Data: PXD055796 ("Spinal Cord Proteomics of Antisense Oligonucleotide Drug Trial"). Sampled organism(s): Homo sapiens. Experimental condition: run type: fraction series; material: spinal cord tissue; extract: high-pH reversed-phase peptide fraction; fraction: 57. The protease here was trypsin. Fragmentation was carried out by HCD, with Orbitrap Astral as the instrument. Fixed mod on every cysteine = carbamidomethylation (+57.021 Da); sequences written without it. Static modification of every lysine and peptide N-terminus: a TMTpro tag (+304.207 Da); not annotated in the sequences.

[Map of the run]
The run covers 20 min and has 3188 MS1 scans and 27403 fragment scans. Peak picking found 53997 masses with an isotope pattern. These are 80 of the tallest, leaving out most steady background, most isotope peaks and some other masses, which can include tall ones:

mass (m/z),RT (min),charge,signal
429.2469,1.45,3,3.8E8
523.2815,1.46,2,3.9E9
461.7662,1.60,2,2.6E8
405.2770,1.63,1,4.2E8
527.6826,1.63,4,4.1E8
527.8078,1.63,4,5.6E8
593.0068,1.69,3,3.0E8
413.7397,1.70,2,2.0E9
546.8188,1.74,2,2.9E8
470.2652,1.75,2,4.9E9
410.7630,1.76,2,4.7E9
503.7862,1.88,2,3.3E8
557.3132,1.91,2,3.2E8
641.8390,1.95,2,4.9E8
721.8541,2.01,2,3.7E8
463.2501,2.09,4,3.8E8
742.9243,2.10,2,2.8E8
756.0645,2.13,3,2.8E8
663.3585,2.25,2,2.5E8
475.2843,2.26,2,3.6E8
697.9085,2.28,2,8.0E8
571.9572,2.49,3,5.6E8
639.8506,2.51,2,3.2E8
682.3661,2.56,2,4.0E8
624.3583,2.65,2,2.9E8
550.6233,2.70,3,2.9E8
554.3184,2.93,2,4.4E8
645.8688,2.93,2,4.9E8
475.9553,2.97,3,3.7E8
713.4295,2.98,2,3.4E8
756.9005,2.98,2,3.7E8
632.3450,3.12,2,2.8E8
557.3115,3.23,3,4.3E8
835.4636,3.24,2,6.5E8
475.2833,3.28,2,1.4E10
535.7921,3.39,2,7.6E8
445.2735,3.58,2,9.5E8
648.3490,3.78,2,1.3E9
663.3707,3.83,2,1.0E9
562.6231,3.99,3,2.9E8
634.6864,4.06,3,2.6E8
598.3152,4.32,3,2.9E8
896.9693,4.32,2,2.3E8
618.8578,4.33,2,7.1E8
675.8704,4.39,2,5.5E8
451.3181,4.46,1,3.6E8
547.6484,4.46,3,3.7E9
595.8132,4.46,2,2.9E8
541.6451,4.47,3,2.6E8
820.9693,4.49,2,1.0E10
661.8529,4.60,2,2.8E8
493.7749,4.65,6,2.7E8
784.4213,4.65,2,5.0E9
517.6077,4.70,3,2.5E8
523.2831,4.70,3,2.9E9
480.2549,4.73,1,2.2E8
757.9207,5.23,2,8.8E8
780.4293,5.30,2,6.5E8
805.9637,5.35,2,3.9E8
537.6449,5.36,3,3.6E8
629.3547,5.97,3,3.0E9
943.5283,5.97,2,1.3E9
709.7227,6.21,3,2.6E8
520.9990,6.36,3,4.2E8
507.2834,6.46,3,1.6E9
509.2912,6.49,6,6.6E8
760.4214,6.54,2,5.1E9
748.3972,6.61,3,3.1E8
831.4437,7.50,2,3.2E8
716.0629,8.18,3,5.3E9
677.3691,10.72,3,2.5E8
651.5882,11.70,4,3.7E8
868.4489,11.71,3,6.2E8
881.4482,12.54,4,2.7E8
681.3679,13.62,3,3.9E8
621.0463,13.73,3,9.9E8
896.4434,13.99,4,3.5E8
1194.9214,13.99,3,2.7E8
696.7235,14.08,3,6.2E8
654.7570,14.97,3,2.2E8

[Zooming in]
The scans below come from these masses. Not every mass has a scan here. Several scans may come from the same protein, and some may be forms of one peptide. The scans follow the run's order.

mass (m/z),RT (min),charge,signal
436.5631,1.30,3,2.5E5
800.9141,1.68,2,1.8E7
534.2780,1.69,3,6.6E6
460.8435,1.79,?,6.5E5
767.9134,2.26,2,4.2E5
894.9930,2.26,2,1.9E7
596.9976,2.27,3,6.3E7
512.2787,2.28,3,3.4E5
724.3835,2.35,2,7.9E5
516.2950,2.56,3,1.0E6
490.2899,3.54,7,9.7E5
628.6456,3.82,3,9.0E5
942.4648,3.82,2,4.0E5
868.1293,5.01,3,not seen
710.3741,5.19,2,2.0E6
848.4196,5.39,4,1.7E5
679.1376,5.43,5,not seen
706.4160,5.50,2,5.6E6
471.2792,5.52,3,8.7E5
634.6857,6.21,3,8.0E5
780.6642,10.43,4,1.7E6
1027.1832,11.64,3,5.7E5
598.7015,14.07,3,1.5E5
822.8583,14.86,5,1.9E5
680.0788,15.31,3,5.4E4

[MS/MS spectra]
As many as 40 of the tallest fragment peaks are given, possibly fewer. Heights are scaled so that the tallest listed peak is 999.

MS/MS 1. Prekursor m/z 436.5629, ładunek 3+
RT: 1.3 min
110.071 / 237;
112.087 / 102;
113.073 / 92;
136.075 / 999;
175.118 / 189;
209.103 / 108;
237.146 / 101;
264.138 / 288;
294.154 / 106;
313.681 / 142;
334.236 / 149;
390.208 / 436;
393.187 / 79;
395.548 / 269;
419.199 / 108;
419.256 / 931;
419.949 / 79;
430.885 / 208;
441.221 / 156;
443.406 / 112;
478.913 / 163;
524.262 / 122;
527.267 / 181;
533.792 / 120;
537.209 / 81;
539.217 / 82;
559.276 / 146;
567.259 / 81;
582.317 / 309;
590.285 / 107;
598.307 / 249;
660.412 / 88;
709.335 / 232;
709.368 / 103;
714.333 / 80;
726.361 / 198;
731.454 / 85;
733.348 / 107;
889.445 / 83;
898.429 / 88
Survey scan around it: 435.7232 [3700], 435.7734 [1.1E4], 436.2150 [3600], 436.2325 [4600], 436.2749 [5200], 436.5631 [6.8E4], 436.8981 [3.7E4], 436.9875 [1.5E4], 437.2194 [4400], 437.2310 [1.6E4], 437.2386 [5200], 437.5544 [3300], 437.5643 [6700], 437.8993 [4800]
Peptide call: NYQAHQSR
Assignment confidence: 99%
Peak identities: 136.075 Y immonium; 419.256 b1; 390.208 y3; 582.317 b2; 264.138 y4²⁺; 598.307 y5; 110.071 H immonium; 709.335 y6-NH3; 430.885 parent-NH3³⁺; 726.361 y6; 175.118 y1; 527.267 y4; 209.103 int(AH); 112.087 R-NH3 immonium

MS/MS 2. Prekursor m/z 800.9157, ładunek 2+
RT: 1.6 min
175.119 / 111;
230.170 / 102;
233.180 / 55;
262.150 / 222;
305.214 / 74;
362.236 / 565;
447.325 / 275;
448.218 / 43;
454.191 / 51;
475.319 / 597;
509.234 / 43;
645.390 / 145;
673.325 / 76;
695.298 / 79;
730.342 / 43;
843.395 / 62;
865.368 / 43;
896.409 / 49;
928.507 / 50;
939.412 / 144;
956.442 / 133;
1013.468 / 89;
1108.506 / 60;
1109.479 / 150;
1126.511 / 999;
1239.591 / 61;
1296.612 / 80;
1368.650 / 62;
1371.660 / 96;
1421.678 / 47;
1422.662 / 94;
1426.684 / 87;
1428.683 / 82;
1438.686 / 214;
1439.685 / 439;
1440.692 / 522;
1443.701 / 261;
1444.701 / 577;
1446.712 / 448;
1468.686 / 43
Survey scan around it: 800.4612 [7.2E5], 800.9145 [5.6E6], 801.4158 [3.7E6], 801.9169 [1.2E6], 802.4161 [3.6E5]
Peptide call: GLP[Oxidation]GP[Oxidation]P[Oxidation]GPQGESR
Assignment confidence: 90%
Peak identities: 1126.511 y11; 475.319 b2; 362.236 b1; 447.325 a2; 262.150 y2; 1109.479 y11-NH3; 645.390 b4; 939.412 y9-NH3; 956.442 y9; 175.119 y1; 1013.468 y10; 673.325 y6; 305.214 whole tag; 843.395 y8; 1239.591 y12; 1108.506 y11-H2O; 454.191 int(P[Oxidation]GP[Oxidation]P[Oxidation]G); 928.507 b7; 448.218 y4; 730.342 y7; 509.234 int(P[Oxidation]P[Oxidation]GPQ)

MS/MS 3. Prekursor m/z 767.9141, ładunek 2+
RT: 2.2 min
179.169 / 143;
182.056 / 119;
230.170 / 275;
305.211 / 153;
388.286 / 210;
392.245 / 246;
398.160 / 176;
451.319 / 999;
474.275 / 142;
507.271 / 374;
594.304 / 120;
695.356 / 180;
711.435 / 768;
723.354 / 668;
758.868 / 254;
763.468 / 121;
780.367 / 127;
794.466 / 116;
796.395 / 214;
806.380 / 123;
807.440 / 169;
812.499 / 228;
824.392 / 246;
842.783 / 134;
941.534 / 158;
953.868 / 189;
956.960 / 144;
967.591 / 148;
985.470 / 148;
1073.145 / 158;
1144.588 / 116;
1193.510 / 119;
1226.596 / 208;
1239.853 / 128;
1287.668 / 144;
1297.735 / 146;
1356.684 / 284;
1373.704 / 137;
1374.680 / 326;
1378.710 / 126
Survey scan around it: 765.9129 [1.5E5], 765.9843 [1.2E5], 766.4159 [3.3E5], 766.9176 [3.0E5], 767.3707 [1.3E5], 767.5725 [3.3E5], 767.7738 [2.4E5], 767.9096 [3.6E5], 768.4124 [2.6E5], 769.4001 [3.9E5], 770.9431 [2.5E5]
Peptide call: SDSETPYK
Assignment confidence: 99%
Peak identities: 451.319 y1; 711.435 y3; 723.354 b4; 507.271 b2; 824.392 b5; 392.245 b1; 796.395 a5; 695.356 a4; 941.534 y5; 305.211 whole tag; 806.380 b5-H2O; 594.304 b3; 794.466 y4-H2O

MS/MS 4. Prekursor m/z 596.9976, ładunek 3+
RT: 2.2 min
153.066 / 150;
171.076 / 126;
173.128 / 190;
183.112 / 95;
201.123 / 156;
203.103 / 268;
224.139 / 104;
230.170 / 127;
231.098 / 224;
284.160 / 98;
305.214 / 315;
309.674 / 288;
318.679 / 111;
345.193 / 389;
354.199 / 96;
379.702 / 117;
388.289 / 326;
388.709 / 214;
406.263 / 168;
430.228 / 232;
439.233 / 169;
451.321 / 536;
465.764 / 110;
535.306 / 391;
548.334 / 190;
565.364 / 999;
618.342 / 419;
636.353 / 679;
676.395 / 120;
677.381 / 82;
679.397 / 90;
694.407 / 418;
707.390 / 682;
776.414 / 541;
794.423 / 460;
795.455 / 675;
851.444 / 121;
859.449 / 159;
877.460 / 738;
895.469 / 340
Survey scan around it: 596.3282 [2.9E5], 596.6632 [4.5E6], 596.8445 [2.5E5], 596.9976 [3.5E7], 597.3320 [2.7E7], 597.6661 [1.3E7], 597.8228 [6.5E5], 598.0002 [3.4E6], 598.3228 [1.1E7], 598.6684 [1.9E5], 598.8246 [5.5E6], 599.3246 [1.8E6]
Peptide call: TETASTVTENK
Assignment confidence: 99%
Peak identities: 565.364 y2; 877.460 b6-H2O; 707.390 b4; 636.353 b3; 795.455 y4; 776.414 b5-H2O; 451.321 y1; 794.423 b5; 618.342 b3-H2O; 694.407 y3; 535.306 b2; 895.469 b6; 305.214 whole tag; 203.103 int(ET-CO); 231.098 int(ET); 548.334 y2-NH3; 173.128 int(TV-CO); 406.263 b1; 201.123 int(TV); 676.395 y3-H2O; 183.112 int(TV-H2O); 679.397 a4; 677.381 y3-NH3

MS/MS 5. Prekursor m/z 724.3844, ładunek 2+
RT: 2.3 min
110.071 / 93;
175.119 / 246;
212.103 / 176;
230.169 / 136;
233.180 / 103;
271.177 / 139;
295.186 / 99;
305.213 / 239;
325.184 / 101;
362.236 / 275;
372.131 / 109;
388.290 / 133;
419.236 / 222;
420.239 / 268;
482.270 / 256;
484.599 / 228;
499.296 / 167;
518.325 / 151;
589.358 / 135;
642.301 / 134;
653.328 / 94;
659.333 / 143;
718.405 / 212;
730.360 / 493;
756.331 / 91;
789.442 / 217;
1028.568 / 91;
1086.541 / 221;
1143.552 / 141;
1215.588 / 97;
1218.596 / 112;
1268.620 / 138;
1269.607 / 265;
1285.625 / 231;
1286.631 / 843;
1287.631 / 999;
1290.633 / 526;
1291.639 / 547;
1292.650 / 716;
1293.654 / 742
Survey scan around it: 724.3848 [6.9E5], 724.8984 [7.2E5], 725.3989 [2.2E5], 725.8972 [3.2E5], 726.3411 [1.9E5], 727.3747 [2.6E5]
Peptide call: GGVAEACPNIR
Assignment confidence: 99%
Peak identities: 730.360 y6; 362.236 b1; 482.270 y4-NH3; 175.119 y1; 305.213 whole tag; 1086.541 y10; 789.442 b6; 718.405 b5; 499.296 y4; 518.325 b3; 659.333 y5; 1143.552 b9-NH3; 271.177 y2-NH3; 589.358 b4; 642.301 y5-NH3; 372.131 int(CPN); 325.184 int(PNI)

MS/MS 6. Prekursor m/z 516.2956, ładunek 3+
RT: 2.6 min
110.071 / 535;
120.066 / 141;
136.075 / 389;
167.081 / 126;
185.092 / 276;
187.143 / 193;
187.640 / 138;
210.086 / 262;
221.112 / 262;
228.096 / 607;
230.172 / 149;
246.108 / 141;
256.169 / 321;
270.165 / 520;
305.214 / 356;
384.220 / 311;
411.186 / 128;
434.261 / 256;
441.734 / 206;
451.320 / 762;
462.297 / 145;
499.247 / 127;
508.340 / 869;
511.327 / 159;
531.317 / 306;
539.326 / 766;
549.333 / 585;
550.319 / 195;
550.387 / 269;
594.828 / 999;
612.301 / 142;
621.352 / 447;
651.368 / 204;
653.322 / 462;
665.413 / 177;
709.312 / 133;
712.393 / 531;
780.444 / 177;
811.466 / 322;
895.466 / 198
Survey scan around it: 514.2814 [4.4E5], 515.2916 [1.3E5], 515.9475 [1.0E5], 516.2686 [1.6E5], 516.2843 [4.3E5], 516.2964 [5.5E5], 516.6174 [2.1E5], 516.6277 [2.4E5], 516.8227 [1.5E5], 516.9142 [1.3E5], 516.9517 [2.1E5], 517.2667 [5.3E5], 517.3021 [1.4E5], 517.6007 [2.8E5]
Peptide call: FAMLDDVK
Assignment confidence: 90%
Peak identities: 451.320 y1; 305.214 whole tag; 550.387 y2; 665.413 y3; 780.444 y4

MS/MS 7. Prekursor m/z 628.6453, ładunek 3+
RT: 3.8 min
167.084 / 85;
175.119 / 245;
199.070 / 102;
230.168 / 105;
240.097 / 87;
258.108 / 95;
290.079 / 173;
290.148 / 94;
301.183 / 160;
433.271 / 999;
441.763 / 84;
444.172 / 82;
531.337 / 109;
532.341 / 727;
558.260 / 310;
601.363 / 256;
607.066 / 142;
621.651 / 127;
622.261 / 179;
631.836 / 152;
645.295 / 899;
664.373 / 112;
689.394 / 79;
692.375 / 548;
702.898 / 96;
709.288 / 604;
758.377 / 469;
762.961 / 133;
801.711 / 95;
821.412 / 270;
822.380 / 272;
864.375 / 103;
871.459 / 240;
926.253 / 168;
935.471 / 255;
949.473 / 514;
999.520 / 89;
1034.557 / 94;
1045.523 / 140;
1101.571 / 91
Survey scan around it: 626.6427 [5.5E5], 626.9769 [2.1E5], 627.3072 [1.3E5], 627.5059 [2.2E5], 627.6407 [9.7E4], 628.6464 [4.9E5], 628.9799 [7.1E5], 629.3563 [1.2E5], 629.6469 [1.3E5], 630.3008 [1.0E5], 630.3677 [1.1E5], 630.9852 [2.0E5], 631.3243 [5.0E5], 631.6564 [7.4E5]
Peptide call: QVCEQLISGQM[Oxidation]N[Deamidated]R
Assignment confidence: 90%
Other candidates: QVCEQLISGQ[Deamidated]M[Oxidation]NR - 5%
Positional isomers that this scan does not fully resolve.
Peak identities for the first candidate: 433.271 b1; 645.295 y6-CH4SO; 532.341 b2; 709.288 y6; 692.375 b3; 949.473 b5; 758.377 y7-CH4SO; 558.260 y5-CH4SO; 822.380 y7; 821.412 b4; 935.471 y8; 175.119 y1; 871.459 y8-CH4SO; 622.261 y5; 290.079 int(CE); 1045.523 b6-NH3; 664.373 a3; 258.108 int(EQ); 290.148 y2; 999.520 y9-CH4SO; 240.097 int(EQ-H2O)

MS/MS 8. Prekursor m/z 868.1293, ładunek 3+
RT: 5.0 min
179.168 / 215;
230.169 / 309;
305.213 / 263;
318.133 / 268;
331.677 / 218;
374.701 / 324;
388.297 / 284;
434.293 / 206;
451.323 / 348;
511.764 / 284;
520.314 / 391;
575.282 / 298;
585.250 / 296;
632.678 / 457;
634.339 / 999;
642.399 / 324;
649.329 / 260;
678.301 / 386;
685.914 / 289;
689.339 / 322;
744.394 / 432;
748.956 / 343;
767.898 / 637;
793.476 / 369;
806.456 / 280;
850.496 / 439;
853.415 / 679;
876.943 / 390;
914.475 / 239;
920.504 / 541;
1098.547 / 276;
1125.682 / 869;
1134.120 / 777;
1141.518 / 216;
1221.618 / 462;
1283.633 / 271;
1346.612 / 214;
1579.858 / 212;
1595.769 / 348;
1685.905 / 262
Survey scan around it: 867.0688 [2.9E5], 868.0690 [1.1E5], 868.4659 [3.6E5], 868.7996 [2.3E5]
Peptide call: VDDEPMDVDKGPGSTK
Assignment confidence: 90%
Peak identities: 634.339 b3; 920.504 y12²⁺; 850.496 y6; 876.943 b10²⁺; 793.476 y5; 451.323 y1; 748.956 y9²⁺; 806.456 y10²⁺; 305.213 whole tag; 434.293 y1-NH3

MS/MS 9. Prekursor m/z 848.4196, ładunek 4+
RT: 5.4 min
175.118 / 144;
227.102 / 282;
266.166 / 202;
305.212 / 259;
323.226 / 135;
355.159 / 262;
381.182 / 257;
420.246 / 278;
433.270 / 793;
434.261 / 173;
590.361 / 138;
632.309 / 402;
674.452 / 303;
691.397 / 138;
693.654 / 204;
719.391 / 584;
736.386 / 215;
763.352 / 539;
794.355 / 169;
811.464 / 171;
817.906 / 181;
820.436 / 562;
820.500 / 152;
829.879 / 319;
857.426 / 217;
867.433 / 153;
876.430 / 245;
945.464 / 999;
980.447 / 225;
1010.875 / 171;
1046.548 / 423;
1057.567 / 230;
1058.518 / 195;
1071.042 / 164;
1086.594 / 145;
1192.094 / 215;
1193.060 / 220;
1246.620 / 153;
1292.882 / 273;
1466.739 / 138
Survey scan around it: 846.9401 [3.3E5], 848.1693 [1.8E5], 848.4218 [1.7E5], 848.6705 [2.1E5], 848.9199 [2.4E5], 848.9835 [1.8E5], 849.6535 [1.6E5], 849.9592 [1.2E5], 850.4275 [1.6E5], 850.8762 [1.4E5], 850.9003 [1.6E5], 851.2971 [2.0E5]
Peptide call: GAPPPGEPGLSHSGSEQPEQTGLLMGGASGGAR
Assignment confidence: 90%
Peak identities: 945.464 b17²⁺; 433.270 b2; 763.352 y9; 1046.548 y12; 632.309 y8; 355.159 int(EQP); 305.212 whole tag; 876.430 y10; 1193.060 b22-NH3²⁺; 1058.518 b19²⁺; 175.118 y1

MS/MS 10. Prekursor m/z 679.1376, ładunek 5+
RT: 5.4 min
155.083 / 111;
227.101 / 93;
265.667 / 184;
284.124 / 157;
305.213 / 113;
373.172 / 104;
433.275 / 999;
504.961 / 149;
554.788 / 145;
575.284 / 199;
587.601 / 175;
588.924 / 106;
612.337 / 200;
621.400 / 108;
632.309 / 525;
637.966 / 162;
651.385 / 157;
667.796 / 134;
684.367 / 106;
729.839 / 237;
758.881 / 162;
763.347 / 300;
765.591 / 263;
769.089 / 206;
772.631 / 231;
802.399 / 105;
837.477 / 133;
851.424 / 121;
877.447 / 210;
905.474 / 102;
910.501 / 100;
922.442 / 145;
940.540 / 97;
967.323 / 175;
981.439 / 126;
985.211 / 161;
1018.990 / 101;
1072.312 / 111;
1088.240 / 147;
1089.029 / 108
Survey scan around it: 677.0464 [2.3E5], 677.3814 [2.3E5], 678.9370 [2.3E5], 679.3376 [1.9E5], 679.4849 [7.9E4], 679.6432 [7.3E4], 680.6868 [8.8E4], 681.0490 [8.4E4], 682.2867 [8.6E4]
Peptide call: GAPPPGEPGLSHSGSEQPEQTGLLMGGASGGAR isolated at M+1
Assignment confidence: 60%
Peak identities: 433.275 b2; 632.309 y8; 763.347 y9; 575.284 y7; 284.124 int(PGE); 305.213 whole tag; 373.172 y9-H2O²⁺; 910.501 b7

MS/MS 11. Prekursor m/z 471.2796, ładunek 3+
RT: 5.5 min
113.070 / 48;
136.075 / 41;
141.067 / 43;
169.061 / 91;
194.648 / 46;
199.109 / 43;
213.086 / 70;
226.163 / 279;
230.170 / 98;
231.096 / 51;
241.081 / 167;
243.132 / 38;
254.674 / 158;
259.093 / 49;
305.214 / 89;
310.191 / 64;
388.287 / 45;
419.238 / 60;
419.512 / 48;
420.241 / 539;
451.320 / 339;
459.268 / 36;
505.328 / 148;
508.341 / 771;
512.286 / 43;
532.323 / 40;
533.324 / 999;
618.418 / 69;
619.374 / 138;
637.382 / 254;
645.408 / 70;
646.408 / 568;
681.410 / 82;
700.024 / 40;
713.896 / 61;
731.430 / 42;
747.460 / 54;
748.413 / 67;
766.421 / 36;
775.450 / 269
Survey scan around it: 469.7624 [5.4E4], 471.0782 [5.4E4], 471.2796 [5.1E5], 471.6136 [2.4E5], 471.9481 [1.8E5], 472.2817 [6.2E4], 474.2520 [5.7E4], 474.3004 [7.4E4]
Peptide call: DLLEEGK
Assignment confidence: 98%
Peak identities: 533.324 b2; 508.341 y2; 646.408 b3; 420.241 b1; 451.320 y1; 226.163 y1²⁺; 775.450 b4; 637.382 y3; 241.081 int(EE-H2O); 254.674 y2²⁺; 505.328 a2; 619.374 y3-H2O; 305.214 whole tag; 618.418 a3; 748.413 y4-H2O; 310.191 y3-H2O²⁺; 747.460 a4; 231.096 int(EE-CO); 259.093 int(EE); 243.132 int(LE); 766.421 y4

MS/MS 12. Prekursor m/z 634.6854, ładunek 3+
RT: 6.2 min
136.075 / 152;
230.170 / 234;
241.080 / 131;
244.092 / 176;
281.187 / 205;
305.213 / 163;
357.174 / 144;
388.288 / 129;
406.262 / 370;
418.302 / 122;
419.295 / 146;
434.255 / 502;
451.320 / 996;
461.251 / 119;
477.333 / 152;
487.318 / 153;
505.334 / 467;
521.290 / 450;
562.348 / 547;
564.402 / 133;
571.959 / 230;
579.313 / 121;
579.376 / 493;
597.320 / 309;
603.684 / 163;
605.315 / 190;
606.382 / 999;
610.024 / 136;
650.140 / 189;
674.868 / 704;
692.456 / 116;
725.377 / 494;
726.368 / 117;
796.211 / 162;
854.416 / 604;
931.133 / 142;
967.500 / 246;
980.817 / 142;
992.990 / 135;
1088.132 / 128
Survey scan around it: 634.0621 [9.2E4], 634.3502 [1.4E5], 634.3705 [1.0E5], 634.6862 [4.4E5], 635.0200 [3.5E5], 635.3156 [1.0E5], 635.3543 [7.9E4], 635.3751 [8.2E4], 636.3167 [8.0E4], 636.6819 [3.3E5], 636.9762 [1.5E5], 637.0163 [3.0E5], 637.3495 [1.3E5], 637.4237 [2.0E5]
Peptide call: EYQELNELQK
Assignment confidence: 99%
Peak identities: 451.320 y1; 854.416 b4; 562.348 y2-NH3; 434.255 b1; 725.377 b3; 579.376 y2; 406.262 a1; 597.320 b2; 967.500 b5; 244.092 int(NE); 305.213 whole tag; 136.075 Y immonium; 357.174 int(ELN); 579.313 b2-H2O; 692.456 y3

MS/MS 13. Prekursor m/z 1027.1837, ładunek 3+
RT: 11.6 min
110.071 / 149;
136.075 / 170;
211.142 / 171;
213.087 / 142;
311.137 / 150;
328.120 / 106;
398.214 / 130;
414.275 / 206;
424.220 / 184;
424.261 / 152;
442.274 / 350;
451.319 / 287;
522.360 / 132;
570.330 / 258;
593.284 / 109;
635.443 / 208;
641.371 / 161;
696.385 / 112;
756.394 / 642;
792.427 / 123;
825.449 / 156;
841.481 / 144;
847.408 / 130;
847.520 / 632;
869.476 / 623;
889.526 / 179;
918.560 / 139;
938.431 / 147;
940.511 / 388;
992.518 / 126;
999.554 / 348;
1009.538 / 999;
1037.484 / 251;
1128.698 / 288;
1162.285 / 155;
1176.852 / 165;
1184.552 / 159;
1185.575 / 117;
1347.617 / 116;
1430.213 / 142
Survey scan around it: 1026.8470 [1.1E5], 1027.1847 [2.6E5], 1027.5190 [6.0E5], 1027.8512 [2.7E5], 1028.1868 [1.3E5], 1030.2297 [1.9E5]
Peptide call: AGSEECVFYTDETASPLAPDLAK
Assignment confidence: 90%
Peak identities: 847.520 y5; 1128.698 y8; 451.319 y1; 1037.484 b7; 635.443 y3; 136.075 Y immonium; 1184.552 b8; 424.261 y5²⁺; 938.431 b6; 918.560 y6; 522.360 y2; 1347.617 b9

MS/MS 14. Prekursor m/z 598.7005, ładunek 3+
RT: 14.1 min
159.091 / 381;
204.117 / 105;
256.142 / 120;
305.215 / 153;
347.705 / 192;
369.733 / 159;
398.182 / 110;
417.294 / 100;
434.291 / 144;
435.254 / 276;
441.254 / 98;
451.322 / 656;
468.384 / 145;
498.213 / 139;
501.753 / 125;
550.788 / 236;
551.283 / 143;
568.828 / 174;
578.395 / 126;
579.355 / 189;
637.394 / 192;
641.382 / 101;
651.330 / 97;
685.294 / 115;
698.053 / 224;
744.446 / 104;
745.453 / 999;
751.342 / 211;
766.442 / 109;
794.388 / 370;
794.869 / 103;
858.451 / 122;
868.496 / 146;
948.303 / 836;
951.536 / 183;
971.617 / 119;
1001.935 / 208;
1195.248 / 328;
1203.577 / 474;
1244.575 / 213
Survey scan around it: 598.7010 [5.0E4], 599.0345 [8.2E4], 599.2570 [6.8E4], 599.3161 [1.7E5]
Peptide call: LAAGQLLWWK
Assignment confidence: 90%
Peak identities: 745.453 b5; 451.322 y1; 159.091 W immonium; 637.394 y2; 305.215 whole tag; 434.291 y1-NH3; 971.617 b7

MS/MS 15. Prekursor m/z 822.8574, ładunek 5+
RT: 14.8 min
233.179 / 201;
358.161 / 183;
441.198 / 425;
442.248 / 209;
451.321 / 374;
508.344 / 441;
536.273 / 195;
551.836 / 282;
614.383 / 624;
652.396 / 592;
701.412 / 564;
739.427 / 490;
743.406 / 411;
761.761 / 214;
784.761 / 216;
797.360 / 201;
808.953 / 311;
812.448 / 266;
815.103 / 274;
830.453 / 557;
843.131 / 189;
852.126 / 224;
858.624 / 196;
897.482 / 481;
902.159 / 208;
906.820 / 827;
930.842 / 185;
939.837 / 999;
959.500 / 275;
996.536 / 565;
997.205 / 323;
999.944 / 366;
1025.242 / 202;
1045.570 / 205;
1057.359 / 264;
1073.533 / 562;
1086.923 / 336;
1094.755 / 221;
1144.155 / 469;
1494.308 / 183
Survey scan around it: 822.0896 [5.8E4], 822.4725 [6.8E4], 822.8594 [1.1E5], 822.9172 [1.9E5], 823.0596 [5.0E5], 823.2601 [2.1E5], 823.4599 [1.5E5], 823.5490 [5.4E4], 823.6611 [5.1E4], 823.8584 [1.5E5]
Peptide call: MLGNLLRPPYERPELPTCLYVIGLTGISGSGK
Assignment confidence: 90%
Peak identities: 939.837 b21³⁺; 906.820 b20³⁺; 652.396 y4; 996.536 b23³⁺; 739.427 y5; 508.344 y2; 451.321 y1; 1086.923 b26³⁺; 551.836 b7²⁺; 1494.308 b23²⁺

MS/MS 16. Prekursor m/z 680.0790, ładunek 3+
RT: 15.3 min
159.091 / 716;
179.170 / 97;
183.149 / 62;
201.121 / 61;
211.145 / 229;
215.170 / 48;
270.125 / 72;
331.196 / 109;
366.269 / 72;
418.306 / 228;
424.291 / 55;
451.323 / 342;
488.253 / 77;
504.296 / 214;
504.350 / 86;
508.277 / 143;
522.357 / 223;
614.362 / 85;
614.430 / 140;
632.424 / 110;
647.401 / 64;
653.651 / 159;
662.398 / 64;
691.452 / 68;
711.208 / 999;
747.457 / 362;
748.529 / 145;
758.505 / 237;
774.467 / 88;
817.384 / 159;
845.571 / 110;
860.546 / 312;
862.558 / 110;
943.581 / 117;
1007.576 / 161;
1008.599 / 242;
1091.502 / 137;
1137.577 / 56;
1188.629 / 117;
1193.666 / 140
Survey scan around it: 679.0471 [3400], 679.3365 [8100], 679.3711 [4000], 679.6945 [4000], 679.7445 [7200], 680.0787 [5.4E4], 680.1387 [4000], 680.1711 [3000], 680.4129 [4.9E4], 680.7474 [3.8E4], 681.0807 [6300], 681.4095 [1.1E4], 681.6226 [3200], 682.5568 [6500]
Peptide call: ILTDIM[Oxidation]WPIIAK
Assignment confidence: 99%
Peak identities: 159.091 W immonium; 747.457 b4; 451.323 y1; 860.546 b5; 211.145 int(PI); 418.306 b1; 522.357 y2; 1007.576 b6; 748.529 y4; 614.430 b3-H2O; 1193.666 b7; 943.581 b6-CH4SO; 632.424 b3; 845.571 y5; 504.350 y2-H2O; 183.149 int(PI-CO)

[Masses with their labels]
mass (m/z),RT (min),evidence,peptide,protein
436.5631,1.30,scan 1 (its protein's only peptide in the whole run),NYQAHQSR,WDFY2 (rests on one peptide)
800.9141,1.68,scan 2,GLP[Oxidation]GP[Oxidation]P[Oxidation]GPQGESR,COL12A1
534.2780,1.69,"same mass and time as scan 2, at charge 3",GLP[Oxidation]GP[Oxidation]P[Oxidation]GPQGESR,COL12A1
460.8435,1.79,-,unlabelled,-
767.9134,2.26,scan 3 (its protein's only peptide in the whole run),SDSETPYK,COX18 (rests on one peptide)
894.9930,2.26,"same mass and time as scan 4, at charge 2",TETASTVTENK,SIRPA
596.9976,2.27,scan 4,TETASTVTENK,SIRPA
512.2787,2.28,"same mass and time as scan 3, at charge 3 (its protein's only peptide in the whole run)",SDSETPYK,COX18 (rests on one peptide)
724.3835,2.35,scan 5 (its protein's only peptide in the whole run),GGVAEACPNIR,TBCE (rests on one peptide)
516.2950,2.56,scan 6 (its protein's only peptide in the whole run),FAMLDDVK,ANGPTL3 (rests on one peptide)
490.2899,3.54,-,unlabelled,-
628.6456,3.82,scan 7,QVCEQLISGQM[Oxidation]N[Deamidated]R (site uncertain),COL12A1
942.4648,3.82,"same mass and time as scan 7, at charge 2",QVCEQLISGQM[Oxidation]N[Deamidated]R (site uncertain),COL12A1
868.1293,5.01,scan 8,VDDEPMDVDKGPGSTK,IK
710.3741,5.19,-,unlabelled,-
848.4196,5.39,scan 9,GAPPPGEPGLSHSGSEQPEQTGLLMGGASGGAR,BCAM
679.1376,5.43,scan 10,GAPPPGEPGLSHSGSEQPEQTGLLMGGASGGAR isolated at M+1 (uncertain),"BCAM, if the peptide is right"
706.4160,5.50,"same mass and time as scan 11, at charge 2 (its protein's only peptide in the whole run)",DLLEEGK,MX1 (rests on one peptide)
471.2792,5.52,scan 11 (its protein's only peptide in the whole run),DLLEEGK,MX1 (rests on one peptide)
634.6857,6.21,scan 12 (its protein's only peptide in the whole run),EYQELNELQK,PARP14 (rests on one peptide)
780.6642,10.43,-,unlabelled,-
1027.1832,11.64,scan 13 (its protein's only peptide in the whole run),AGSEECVFYTDETASPLAPDLAK,MTSS2 (rests on one peptide)
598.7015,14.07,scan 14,LAAGQLLWWK,WDFY4
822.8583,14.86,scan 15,MLGNLLRPPYERPELPTCLYVIGLTGISGSGK,COASY
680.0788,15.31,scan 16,ILTDIM[Oxidation]WPIIAK,COASY

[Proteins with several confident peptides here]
- Scans 2 and 7: 2 peptides of Collagen alpha-1(XII) chain (COL12A1, Q99715). These scans cover residues 2910-2922 and 2998-3010 of its 3063 residues.
- Scans 15 and 16: 2 peptides of Bifunctional coenzyme A synthase (COASY, Q13057). These scans cover residues 340-371 and 439-450 of its 564 residues.